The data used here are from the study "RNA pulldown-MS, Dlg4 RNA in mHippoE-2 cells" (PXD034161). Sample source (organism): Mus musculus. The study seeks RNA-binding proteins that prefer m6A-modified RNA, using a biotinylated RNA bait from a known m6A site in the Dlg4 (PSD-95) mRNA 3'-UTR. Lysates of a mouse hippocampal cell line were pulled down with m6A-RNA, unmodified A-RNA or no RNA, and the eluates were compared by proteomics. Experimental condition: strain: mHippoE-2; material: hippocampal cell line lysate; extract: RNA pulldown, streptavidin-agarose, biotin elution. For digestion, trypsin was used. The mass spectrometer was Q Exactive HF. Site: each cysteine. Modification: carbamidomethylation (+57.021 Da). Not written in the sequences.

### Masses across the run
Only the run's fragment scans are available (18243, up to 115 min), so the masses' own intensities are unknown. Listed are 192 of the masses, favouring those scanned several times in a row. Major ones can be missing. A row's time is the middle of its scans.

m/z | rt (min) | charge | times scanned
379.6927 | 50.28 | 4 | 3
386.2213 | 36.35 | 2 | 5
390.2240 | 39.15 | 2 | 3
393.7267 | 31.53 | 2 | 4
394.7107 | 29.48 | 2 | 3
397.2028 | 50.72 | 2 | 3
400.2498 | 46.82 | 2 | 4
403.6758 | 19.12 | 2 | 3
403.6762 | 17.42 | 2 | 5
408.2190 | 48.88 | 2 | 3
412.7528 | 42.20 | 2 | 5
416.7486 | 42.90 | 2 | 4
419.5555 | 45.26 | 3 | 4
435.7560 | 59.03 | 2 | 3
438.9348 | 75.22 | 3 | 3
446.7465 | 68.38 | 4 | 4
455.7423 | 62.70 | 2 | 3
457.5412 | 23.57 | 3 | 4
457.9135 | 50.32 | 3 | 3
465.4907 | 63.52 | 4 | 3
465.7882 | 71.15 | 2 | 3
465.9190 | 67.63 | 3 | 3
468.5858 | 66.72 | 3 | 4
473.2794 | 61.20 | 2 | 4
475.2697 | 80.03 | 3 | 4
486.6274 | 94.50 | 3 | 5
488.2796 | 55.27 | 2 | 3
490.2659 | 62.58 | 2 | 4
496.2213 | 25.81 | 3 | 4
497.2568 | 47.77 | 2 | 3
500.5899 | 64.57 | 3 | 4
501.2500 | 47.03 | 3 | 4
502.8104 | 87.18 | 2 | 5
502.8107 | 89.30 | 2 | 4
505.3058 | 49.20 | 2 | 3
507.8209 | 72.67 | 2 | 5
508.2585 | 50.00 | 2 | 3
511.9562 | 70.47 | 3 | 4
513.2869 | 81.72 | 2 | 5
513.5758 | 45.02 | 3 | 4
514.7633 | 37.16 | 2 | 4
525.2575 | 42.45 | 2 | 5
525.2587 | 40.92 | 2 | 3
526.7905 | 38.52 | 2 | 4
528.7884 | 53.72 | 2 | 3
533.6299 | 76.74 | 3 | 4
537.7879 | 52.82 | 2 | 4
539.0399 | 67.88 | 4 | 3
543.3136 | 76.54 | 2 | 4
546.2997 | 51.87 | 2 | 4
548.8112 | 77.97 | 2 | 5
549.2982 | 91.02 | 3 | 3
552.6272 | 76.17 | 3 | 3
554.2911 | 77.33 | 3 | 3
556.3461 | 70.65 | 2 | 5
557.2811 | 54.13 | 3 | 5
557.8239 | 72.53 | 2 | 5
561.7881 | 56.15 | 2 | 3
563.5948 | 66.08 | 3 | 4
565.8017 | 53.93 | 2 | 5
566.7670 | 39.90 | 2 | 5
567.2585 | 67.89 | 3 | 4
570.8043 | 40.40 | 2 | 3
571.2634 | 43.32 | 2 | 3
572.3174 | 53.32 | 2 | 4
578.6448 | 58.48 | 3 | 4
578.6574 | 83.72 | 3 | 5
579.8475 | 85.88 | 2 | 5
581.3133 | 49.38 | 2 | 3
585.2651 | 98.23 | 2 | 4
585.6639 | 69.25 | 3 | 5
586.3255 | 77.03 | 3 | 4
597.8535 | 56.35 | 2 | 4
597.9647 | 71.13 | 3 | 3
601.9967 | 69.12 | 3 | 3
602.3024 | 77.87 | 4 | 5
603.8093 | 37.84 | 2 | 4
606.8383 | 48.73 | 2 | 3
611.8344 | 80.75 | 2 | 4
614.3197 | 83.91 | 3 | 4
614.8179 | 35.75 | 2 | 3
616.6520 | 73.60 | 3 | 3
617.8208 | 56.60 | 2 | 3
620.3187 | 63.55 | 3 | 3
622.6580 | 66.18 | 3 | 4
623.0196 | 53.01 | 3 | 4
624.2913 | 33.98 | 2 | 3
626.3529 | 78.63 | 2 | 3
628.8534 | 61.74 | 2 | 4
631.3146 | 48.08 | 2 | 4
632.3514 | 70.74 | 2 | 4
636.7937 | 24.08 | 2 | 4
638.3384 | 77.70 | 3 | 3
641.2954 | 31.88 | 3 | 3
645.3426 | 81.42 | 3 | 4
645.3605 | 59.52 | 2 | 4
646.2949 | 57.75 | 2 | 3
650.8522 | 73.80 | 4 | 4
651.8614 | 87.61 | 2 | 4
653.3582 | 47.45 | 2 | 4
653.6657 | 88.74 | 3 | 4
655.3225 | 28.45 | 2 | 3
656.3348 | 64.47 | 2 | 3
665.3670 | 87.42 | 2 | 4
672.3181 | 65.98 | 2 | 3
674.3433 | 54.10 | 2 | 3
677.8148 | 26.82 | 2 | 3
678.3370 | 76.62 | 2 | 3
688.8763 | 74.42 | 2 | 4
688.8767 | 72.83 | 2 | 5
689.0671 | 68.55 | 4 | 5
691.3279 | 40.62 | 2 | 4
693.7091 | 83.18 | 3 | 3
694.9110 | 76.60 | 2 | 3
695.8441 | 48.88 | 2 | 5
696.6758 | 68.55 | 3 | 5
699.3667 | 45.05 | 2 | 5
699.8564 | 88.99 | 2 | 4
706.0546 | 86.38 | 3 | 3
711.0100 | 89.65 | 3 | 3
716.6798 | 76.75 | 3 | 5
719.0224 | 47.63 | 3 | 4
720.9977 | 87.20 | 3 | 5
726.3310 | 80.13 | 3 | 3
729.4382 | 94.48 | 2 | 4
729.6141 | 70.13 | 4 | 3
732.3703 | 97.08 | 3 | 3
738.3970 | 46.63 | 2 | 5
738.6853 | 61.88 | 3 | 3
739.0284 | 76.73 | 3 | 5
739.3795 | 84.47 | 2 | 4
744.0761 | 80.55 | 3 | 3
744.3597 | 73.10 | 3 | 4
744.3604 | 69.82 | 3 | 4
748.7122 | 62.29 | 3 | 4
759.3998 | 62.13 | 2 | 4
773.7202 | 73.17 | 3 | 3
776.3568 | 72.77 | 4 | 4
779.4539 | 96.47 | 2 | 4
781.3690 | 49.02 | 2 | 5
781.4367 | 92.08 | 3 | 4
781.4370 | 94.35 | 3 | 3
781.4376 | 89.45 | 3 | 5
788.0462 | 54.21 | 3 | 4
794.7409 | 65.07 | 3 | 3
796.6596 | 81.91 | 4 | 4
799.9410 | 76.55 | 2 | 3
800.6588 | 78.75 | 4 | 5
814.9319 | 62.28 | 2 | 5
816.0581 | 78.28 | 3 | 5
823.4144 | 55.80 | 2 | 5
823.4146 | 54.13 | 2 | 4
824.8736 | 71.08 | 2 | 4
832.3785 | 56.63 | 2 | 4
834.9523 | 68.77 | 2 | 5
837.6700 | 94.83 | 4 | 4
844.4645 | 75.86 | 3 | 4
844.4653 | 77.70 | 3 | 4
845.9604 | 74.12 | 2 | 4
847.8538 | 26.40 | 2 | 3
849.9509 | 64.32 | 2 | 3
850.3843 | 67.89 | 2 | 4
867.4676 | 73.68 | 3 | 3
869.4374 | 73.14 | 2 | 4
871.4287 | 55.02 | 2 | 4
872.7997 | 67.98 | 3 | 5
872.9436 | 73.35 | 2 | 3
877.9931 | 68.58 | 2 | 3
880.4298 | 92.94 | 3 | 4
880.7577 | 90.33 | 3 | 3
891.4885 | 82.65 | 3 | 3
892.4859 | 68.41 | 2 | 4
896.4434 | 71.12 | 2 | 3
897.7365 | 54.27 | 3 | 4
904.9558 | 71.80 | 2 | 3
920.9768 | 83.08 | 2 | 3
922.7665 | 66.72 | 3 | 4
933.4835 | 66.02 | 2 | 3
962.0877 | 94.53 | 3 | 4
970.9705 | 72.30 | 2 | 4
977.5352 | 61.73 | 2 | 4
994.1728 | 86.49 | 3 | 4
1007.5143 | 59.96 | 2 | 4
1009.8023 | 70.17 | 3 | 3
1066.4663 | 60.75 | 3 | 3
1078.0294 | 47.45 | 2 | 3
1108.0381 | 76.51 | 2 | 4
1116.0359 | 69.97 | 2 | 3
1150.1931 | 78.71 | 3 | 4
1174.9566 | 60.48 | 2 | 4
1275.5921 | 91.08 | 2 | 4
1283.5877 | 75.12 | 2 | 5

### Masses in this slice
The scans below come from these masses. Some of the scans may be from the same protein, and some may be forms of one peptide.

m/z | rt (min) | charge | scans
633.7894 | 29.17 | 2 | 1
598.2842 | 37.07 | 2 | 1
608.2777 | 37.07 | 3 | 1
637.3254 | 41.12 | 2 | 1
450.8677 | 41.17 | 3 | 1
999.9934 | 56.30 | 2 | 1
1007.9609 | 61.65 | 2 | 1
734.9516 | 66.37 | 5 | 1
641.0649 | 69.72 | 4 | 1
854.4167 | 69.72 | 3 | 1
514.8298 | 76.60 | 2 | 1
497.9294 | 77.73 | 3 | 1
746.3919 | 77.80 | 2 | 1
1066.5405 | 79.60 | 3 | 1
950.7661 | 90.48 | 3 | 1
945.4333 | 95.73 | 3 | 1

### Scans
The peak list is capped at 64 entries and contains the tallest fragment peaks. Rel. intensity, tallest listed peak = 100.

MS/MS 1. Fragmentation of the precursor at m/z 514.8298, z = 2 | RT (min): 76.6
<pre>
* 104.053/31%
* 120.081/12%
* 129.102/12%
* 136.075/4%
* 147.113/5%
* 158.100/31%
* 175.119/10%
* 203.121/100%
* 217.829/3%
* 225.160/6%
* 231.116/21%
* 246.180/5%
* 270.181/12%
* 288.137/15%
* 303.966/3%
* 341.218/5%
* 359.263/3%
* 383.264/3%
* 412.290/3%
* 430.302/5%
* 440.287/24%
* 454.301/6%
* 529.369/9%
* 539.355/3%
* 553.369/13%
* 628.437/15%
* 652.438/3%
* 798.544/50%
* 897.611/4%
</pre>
Proposed peptides:
- MVGLVVAIVK: secure
From: Pseudouridylate synthase 1 homolog (Pus1, Q9WU56)
Assigned peaks:
104.053,imm(M)
129.102,y1-H2O
147.113,y1
203.121,a2
231.116,b2
246.180,y2
270.181,int VGL
288.137,b3
359.263,y3
383.264,int LVVA
412.290,y4-H2O
430.302,y4
529.369,y5
628.437,y6
798.544,y8
897.611,y9

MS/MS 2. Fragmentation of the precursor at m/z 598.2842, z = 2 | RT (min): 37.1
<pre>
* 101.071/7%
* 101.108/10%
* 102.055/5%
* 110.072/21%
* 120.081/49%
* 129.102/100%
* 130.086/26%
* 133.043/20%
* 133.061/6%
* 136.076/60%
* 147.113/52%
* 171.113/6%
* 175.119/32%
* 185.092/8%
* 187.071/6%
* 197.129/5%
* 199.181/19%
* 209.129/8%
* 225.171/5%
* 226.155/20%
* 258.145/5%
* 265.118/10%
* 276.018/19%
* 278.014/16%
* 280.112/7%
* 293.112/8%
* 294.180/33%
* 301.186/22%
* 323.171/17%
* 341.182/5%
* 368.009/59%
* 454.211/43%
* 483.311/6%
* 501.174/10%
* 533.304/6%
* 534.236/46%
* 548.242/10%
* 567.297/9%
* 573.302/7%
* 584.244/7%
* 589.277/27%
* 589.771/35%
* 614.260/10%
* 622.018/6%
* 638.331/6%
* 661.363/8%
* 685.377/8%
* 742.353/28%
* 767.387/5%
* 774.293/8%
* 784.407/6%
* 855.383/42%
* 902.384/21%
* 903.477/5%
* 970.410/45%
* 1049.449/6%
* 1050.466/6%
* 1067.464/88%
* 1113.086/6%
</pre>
Proposed peptides:
- KPDGCAICFK: secure
From: Protein angel homolog 2 (Angel2, Q8K1C0)
Assigned peaks:
101.108,a1
120.081,imm(F)
129.102,y1-H2O
130.086,y1-NH3
133.043,imm(C(cam))
147.113,y1
209.129,b2-NH3
226.155,b2
294.180,y2
323.171,b3-H2O
341.182,b3
454.211,y3
501.174,int PDGCA
534.236,y9 2+
567.297,y4
589.277,p-H2O 2+
589.771,p-NH3 2+
614.260,int PDGCAI
638.331,y5
742.353,b7
855.383,y7
902.384,b8
970.410,y8
1049.449,b9
1067.464,y9

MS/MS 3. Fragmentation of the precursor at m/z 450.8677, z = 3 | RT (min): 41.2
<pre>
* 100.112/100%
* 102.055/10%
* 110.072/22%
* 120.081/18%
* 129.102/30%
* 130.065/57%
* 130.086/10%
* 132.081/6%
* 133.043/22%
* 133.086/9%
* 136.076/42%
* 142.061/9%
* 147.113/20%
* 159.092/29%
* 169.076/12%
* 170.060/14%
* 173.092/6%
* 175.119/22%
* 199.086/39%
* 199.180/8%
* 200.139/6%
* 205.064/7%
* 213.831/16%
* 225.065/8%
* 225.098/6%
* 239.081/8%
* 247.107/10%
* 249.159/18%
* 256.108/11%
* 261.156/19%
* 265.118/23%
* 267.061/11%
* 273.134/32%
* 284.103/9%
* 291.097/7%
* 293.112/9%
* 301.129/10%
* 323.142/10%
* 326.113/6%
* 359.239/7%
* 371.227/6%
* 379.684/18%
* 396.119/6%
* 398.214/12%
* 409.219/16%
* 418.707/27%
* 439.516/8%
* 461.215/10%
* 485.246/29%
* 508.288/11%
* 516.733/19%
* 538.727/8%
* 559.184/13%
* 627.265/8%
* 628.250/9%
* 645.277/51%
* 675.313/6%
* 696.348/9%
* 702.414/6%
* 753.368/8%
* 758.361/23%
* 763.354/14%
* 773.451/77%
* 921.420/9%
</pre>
Proposed peptides:
- NWEYLCSHNK: secure
From: Protein angel homolog 2 (Angel2, Q8K1C0)
Assigned peaks:
102.055,imm(E)
110.072,imm(H)
129.102,y1-H2O
130.086,y1-NH3
133.043,imm(C(cam))
136.076,imm(Y)
147.113,y1
159.092,imm(W)
261.156,y2
273.134,a2
284.103,b2-NH3
301.129,b2
323.142,y5 2+
379.684,y6 2+
398.214,y3
461.215,y7 2+
485.246,y4
516.733,y8-H2O 2+
627.265,y5-H2O
628.250,y5-NH3
645.277,y5
758.361,y6
921.420,y7

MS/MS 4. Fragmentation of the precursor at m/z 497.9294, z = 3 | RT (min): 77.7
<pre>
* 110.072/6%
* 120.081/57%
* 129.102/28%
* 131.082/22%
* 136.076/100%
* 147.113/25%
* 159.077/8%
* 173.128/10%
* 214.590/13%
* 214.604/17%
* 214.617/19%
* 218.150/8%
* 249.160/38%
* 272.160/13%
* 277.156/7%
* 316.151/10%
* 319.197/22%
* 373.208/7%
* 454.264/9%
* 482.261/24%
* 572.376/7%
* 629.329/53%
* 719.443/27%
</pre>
Proposed peptides:
- SAITVDYIFYTAK: secure
From: Protein angel homolog 2 (Angel2, Q8K1C0)
Assigned peaks:
120.081,imm(F)
129.102,y1-H2O
131.082,a2
136.076,imm(Y)
147.113,y1
159.077,b2
218.150,y2
249.160,int YI-CO
272.160,b3
277.156,int YI
316.151,int TVD
319.197,y3
373.208,b4
454.264,b5-H2O
482.261,y4
629.329,y5

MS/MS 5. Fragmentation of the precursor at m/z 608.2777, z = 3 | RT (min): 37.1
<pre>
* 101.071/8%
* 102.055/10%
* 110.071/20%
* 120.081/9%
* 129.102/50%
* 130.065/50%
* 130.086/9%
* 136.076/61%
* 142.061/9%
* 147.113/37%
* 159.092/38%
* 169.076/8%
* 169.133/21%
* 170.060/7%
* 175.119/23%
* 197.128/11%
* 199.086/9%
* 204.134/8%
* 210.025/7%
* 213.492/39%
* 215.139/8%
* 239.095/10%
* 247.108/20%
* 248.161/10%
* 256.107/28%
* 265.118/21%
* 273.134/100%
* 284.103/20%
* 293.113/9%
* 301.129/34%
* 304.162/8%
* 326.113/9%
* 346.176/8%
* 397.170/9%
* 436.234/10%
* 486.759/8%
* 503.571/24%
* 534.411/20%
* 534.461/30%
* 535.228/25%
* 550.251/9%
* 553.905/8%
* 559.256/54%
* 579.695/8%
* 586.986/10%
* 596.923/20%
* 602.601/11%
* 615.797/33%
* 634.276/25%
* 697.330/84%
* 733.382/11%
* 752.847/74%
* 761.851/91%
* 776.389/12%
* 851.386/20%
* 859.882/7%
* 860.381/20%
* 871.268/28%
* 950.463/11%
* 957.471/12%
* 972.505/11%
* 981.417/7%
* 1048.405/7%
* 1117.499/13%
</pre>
Relative to scan 3, this peptide measures about 472.23 Da heavier. Shared peaks include scan 3's b2 and y1. Shifted by that mass, divided by the ion's charge: scan 3's y2 to 733.382 (y6 here), y4 to 957.471 (y8 here), y5 to 1117.499 (y9 here), y5 2+ to 559.256 (y9 2+ here), y6 2+ to 615.797 (y10 2+ here).
Proposed peptides:
- NWEYLCSHNKENTK: secure
From: Protein angel homolog 2 (Angel2, Q8K1C0)
Assigned peaks:
102.055,imm(E)
110.071,imm(H)
129.102,y1-H2O
130.086,y1-NH3
136.076,imm(Y)
147.113,y1
159.092,imm(W)
248.161,y2
265.118,int EY-CO
273.134,a2
284.103,b2-NH3
293.113,int EY
301.129,b2
550.251,y9-H2O 2+
559.256,y9 2+
602.601,p-NH3 3+
615.797,y10 2+
697.330,y11 2+
733.382,y6
752.847,y12-H2O 2+
761.851,y12 2+
957.471,y8
1117.499,y9

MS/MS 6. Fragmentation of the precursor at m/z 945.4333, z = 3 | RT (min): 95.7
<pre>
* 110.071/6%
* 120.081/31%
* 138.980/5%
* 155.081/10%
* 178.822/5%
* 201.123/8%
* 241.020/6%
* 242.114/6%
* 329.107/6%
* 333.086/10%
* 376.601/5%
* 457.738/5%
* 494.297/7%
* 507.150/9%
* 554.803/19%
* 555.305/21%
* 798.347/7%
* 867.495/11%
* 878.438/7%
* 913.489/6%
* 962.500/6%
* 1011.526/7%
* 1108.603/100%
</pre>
Proposed peptides:
- DGSSCPIVMCGDFNSVPGSPLYSFIK: uncertain
From: Protein angel homolog 2 (Angel2, Q8K1C0), if the peptide is right
Assigned peaks:
120.081,imm(F)
155.081,int PG
242.114,int PGS
329.107,b4-H2O
333.086,int CGD
494.297,y4
507.150,b5
554.803,y10 2+
555.305,y10 2+ 13C
798.347,b8-H2O
867.495,y7
1108.603,y10

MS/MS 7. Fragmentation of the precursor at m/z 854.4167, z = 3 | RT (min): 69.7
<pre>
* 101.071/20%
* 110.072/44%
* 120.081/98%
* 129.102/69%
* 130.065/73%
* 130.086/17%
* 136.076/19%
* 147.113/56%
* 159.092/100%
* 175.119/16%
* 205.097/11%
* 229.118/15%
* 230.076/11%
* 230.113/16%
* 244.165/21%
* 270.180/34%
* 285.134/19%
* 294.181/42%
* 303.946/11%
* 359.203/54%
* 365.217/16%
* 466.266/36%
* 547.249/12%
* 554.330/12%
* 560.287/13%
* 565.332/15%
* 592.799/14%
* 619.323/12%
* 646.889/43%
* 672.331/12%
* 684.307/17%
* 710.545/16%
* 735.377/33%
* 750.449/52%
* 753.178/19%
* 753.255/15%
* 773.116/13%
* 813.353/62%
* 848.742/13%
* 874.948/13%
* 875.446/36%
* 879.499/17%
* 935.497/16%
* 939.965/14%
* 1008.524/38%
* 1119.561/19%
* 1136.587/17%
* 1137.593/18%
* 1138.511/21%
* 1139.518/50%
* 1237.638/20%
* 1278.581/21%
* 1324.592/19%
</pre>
Proposed peptides:
- FGGDGLHEPLDWTQEEGKVTAFK: secure
From: Pseudouridylate synthase 1 homolog (Pus1, Q9WU56)
Assigned peaks:
101.071,imm(Q)
110.072,imm(H)
120.081,imm(F)
129.102,y1-H2O
130.086,y1-NH3
147.113,y1
159.092,imm(W)
205.097,b2
229.118,int LD
230.076,int GGD
230.113,int TQ
294.181,y2
365.217,y3
466.266,y4
547.249,b6
560.287,y10-NH3 2+
565.332,y5
619.323,y11 2+
684.307,b7
750.449,y7
813.353,b8
848.742,p-NH3 3+
874.948,y15 2+
879.499,y8
1008.524,y9
1119.561,y10-NH3
1136.587,y10
1137.593,y10 13C
1138.511,b11
1237.638,y11
1324.592,b12

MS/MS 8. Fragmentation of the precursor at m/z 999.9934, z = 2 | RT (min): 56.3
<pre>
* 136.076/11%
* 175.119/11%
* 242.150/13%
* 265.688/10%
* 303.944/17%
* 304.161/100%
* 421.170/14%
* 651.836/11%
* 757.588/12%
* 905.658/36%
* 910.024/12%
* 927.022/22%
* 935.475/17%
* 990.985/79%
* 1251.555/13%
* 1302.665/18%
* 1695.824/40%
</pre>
Proposed peptides:
- EQYIYPTIVSTERDER: probable
From: Pseudouridylate synthase 1 homolog (Pus1, Q9WU56)
Assigned peaks:
136.076,imm(Y)
175.119,y1
304.161,y2
421.170,b3
651.836,y11 2+
935.475,y15 2+
990.985,p-H2O 2+
1302.665,y11
1695.824,b14

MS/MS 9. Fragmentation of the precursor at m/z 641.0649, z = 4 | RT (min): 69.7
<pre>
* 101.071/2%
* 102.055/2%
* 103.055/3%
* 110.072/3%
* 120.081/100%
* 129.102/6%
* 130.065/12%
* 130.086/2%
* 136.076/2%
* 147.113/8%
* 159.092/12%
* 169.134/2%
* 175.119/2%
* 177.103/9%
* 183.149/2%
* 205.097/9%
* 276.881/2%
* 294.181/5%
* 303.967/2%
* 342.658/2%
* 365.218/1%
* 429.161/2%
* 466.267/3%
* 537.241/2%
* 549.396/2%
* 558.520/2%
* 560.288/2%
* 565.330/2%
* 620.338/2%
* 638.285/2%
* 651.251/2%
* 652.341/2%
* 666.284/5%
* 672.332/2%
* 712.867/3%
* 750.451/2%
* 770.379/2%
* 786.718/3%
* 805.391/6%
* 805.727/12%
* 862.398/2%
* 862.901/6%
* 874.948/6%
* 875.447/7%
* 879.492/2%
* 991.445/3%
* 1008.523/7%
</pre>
Same neutral mass as scan 7, in a different charge state and at about the same time. Recurring here: that scan's y1, y2, y3, y4, y5, y7, y8 and y15 2+.
Proposed peptides:
- FGGDGLHEPLDWTQEEGKVTAFK: secure
From: Pseudouridylate synthase 1 homolog (Pus1, Q9WU56)
Assigned peaks:
101.071,imm(Q)
102.055,imm(E)
110.072,imm(H)
120.081,imm(F)
129.102,y1-H2O
130.086,y1-NH3
147.113,y1
159.092,imm(W)
177.103,a2
205.097,b2
294.181,y2
342.658,b7 2+
365.218,y3
466.267,y4
560.288,y10-NH3 2+
565.330,y5
672.332,y17 3+
750.451,y7
805.391,y22 3+
805.727,y22 3+ 13C
874.948,y15 2+
875.447,y15 2+ 13C
879.492,y8

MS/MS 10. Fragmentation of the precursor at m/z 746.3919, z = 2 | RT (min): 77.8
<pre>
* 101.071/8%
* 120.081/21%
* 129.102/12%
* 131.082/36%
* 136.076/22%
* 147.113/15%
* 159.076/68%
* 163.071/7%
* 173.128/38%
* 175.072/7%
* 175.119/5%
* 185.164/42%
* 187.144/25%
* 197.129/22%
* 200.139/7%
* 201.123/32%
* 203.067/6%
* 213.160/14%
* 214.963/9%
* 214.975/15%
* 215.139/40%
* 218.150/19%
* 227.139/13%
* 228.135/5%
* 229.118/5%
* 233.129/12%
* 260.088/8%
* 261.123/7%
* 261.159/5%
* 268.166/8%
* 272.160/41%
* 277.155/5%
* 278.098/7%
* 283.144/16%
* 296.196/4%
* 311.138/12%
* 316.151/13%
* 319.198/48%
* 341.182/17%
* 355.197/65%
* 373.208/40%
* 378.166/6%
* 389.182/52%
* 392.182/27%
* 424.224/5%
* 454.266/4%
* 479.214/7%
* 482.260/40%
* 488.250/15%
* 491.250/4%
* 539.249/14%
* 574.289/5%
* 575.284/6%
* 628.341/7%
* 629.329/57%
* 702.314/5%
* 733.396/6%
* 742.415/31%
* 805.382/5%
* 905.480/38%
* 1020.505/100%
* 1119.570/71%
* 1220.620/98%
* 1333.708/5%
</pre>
Same neutral mass as scan 4, at another charge and at about the same time. The peaks in common include that scan's b2, b3, b4, y1, y2, y3, y4 and y5.
Proposed peptides:
- SAITVDYIFYTAK: secure
From: Protein angel homolog 2 (Angel2, Q8K1C0)
Assigned peaks:
120.081,imm(F)
129.102,y1-H2O
131.082,a2
136.076,imm(Y)
147.113,y1
159.076,b2
187.144,int IT-CO
197.129,int IT-H2O
200.139,y2-H2O
201.123,y2-NH3
215.139,int IT
218.150,y2
261.159,int IF
272.160,b3
277.155,int YI
283.144,int FY-CO
311.138,int FY
316.151,int TVD
319.198,y3
355.197,b4-H2O
373.208,b4
378.166,int VDY
392.182,int DYI
424.224,int YIF
454.266,b5-H2O
479.214,int TVDY
482.260,y4
491.250,int VDYI
539.249,int DYIF
629.329,y5
742.415,y6
905.480,y7
1020.505,y8
1119.570,y9
1220.620,y10
1333.708,y11

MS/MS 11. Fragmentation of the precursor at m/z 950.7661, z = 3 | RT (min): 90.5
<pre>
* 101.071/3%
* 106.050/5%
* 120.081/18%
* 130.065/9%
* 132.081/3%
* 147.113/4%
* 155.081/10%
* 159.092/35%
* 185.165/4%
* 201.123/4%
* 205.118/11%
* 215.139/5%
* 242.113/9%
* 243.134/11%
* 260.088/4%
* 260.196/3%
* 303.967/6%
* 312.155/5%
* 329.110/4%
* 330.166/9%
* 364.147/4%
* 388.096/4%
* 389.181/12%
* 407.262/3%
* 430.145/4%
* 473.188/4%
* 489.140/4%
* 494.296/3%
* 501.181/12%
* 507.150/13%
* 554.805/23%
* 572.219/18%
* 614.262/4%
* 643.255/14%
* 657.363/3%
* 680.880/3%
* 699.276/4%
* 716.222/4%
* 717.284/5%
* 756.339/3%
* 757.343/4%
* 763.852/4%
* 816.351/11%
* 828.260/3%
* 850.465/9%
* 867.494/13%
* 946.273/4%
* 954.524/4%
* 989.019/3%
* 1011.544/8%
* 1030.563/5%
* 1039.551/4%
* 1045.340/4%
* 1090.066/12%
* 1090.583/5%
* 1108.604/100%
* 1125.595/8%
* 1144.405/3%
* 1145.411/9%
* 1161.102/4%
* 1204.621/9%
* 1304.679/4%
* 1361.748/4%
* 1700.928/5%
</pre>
Proposed peptides:
- DGSSCPIVM[Oxidation]CGDFNSVPGSPLYSFIK: secure
From: Protein angel homolog 2 (Angel2, Q8K1C0)
Assigned peaks:
120.081,imm(F)
147.113,y1
155.081,int PG
242.113,int PGS
260.088,b3
260.196,y2
329.110,b4-H2O
407.262,y3
489.140,b5-H2O
494.296,y4
507.150,b5
554.805,y10 2+
657.363,y5
699.276,b7-H2O
717.284,b7
816.351,b8
850.465,y7-NH3
867.494,y7
954.524,y8
1011.544,y9
1090.583,y10-H2O
1108.604,y10

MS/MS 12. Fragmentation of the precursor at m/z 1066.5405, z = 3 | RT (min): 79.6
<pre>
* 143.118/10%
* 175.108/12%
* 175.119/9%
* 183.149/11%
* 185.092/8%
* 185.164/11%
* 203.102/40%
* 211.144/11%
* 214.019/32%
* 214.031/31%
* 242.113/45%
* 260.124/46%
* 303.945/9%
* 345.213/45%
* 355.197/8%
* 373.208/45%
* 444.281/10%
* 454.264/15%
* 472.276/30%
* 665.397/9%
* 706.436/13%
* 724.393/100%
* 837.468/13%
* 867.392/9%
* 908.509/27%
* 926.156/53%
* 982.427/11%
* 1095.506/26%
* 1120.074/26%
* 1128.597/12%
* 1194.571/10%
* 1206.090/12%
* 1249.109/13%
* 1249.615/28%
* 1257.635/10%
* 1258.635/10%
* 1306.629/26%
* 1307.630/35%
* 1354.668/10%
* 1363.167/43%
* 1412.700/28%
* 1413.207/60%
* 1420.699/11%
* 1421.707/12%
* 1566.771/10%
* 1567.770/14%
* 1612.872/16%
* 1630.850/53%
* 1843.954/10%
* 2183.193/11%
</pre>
Proposed peptides: none found

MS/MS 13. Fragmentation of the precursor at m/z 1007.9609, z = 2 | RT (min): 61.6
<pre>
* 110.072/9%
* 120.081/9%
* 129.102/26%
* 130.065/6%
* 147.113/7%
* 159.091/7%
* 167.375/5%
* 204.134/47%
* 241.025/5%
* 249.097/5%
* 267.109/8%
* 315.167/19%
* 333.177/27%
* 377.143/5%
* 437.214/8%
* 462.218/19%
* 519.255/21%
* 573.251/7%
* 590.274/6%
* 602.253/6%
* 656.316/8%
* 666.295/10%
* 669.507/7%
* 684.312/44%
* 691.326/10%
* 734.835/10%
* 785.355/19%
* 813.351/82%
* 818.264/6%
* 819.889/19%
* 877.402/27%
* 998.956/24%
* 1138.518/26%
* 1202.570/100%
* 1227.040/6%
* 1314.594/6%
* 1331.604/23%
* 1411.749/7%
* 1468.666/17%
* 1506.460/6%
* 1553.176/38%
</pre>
Compared with scan 7, the neutral mass is about 546.32 Da lighter. Shared peaks include that scan's b7, b8, b11 and y1. Shifted by that mass: that scan's y7 to 204.134 (y2 here), y8 to 333.177 (y3 here), y10 to 590.274 (y5 here), y11 to 691.326 (y6 here).
Proposed peptides:
- FGGDGLHEPLDWTQEEGK: secure
From: Pseudouridylate synthase 1 homolog (Pus1, Q9WU56)
Assigned peaks:
110.072,imm(H)
120.081,imm(F)
129.102,y1-H2O
147.113,y1
159.091,imm(W)
204.134,y2
249.097,int HE-H2O
267.109,int HE
315.167,y3-H2O
333.177,y3
377.143,b4
437.214,int GLHE
462.218,y4
573.251,y5-NH3
590.274,y5
656.316,a7
666.295,b7-H2O
684.312,b7
691.326,y6
734.835,y12 2+
785.355,a8
813.351,b8
819.889,y14 2+
877.402,y7
998.956,p-H2O 2+
1138.518,b11
1202.570,y10
1314.594,y11-NH3
1331.604,y11
1468.666,y12

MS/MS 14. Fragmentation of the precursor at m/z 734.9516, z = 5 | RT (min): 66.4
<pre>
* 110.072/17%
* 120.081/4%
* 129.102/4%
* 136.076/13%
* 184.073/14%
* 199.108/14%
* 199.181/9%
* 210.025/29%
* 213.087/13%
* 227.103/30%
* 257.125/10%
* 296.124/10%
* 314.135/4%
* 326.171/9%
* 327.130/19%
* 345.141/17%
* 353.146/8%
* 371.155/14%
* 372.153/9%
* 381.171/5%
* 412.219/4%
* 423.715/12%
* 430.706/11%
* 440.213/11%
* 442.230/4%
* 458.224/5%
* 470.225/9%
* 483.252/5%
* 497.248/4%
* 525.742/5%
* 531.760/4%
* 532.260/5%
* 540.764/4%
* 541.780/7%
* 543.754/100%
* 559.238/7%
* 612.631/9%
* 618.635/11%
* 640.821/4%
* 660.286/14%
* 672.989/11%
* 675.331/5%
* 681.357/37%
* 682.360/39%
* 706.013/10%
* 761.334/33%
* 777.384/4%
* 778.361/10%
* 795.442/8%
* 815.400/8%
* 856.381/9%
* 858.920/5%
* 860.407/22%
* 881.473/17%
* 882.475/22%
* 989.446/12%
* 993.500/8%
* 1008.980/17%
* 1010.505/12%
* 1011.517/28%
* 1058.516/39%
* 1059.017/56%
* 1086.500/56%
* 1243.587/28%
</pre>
Proposed peptides:
- VSSHLQHGFSLSSVYSHYVPDTGVPEVTTCHSR: secure
From: Protein angel homolog 2 (Angel2, Q8K1C0)
Assigned peaks:
110.072,imm(H)
120.081,imm(F)
136.076,imm(Y)
199.108,int PE-CO
213.087,int PD
227.103,int PE
296.124,int PDT-H2O
314.135,int PDT
326.171,int VPE
371.155,int PDTG
381.171,y6 2+
423.715,b8 2+
430.706,y7 2+
470.225,int PDTGV
497.248,b9 2+
531.760,b10-H2O 2+
532.260,b10-H2O 2+ 13C
540.764,b10 2+
543.754,y9 2+
559.238,y4
618.635,b17 3+
640.821,b12 2+
660.286,y5
672.989,b18 3+
675.331,b13-H2O 2+
706.013,b19 3+
761.334,y6
778.361,y14 2+
815.400,b15 2+
858.920,b16 2+
860.407,y7
989.446,y8
1008.980,b18 2+
1058.516,b19 2+
1059.017,b19 2+ 13C
1086.500,y9
1243.587,b23 2+

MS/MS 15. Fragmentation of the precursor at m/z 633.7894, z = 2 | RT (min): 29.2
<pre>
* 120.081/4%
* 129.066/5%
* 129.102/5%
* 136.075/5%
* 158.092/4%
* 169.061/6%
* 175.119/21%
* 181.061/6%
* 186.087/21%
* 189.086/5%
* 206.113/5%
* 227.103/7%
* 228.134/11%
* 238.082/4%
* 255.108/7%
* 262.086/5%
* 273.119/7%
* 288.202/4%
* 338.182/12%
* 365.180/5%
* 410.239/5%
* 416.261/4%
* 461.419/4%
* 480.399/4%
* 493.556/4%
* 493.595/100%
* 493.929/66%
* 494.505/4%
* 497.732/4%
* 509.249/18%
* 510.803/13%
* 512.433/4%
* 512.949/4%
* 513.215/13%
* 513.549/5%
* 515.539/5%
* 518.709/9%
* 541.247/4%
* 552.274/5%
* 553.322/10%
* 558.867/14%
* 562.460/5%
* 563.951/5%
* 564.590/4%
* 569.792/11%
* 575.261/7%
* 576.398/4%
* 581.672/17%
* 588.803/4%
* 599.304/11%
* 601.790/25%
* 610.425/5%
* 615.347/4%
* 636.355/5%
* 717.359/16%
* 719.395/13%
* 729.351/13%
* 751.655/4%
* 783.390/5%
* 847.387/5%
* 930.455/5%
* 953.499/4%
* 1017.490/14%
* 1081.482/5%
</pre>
Proposed peptides:
- GQSFM[Oxidation]M[Oxidation]HQIR: secure
From: Pseudouridylate synthase 1 homolog (Pus1, Q9WU56)
Assigned peaks:
120.081,imm(F)
158.092,a2
169.061,b2-NH3
175.119,y1
186.087,b2
255.108,b3-H2O
273.119,b3
288.202,y2
416.261,y3
497.732,y7 2+
509.249,y8-CH4SO 2+
541.247,y8 2+
553.322,y4
601.790,p-CH4SO 2+
636.355,y5-CH4SO
783.390,y6-CH4SO
847.387,y6
930.455,y7-CH4SO
1017.490,y8-CH4SO
1081.482,y8

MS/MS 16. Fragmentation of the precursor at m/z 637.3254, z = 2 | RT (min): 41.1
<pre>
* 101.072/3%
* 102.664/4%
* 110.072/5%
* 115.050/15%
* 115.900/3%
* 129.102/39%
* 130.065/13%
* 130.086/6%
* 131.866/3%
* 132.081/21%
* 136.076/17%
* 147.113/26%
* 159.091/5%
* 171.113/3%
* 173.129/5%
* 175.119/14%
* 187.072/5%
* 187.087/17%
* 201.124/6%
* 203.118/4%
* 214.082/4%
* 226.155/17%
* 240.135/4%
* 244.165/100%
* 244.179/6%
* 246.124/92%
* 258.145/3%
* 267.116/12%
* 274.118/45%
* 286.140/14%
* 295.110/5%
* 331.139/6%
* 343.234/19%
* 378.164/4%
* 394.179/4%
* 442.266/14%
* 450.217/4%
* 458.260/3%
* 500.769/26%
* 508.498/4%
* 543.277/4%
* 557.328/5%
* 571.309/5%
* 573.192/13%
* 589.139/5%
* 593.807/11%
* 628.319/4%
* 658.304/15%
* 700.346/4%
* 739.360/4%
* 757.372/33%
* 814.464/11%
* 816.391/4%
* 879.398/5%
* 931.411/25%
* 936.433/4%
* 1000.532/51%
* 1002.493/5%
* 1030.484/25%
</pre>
Proposed peptides:
- SWGEEKVDVPK: secure
From: Pseudouridylate synthase 1 homolog (Pus1, Q9WU56)
Assigned peaks:
129.102,y1-H2O
130.086,y1-NH3
147.113,y1
159.091,imm(W)
187.072,int GE
226.155,y2-H2O
240.135,int EK-H2O
244.165,y2
246.124,a2
258.145,int EK
274.118,b2
331.139,b3
343.234,y3
442.266,int KVDV
458.260,y4
500.769,y9 2+
557.328,y5
593.807,y10 2+
628.319,p-H2O 2+
814.464,y7
816.391,b7
931.411,b8
1000.532,y9
1002.493,a9
1030.484,b9

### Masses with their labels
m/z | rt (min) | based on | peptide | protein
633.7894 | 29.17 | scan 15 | GQSFM[Oxidation]M[Oxidation]HQIR | Pus1
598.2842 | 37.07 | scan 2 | KPDGCAICFK | Angel2
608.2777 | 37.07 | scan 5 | NWEYLCSHNKENTK | Angel2
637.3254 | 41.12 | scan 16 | SWGEEKVDVPK | Pus1
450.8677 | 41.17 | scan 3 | NWEYLCSHNK | Angel2
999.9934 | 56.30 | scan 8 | EQYIYPTIVSTERDER | Pus1
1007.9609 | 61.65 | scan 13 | FGGDGLHEPLDWTQEEGK | Pus1
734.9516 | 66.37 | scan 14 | VSSHLQHGFSLSSVYSHYVPDTGVPEVTTCHSR | Angel2
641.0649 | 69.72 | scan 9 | FGGDGLHEPLDWTQEEGKVTAFK | Pus1
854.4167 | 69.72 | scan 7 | FGGDGLHEPLDWTQEEGKVTAFK | Pus1
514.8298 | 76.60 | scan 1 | MVGLVVAIVK | Pus1
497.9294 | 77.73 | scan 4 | SAITVDYIFYTAK | Angel2
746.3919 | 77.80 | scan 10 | SAITVDYIFYTAK | Angel2
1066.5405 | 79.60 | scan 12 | unknown | -
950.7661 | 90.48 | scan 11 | DGSSCPIVM[Oxidation]CGDFNSVPGSPLYSFIK | Angel2
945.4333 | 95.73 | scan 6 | DGSSCPIVMCGDFNSVPGSPLYSFIK (uncertain) | Angel2, if the peptide is right

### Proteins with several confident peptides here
- Scans 1, 7, 8, 9, 13, 15 and 16: 6 peptides of Pseudouridylate synthase 1 homolog (Pus1, Q9WU56). These scans cover residues 282-291, 293-302, 313-323 and 343-381 of its 423 residues.
- Scans 2, 3, 4, 5, 10, 11 and 14: 6 peptides of Protein angel homolog 2 (Angel2, Q8K1C0). These scans cover residues 134-147, 250-259, 340-365 and 441-486 of its 544 residues. Scan 6 may belong here too.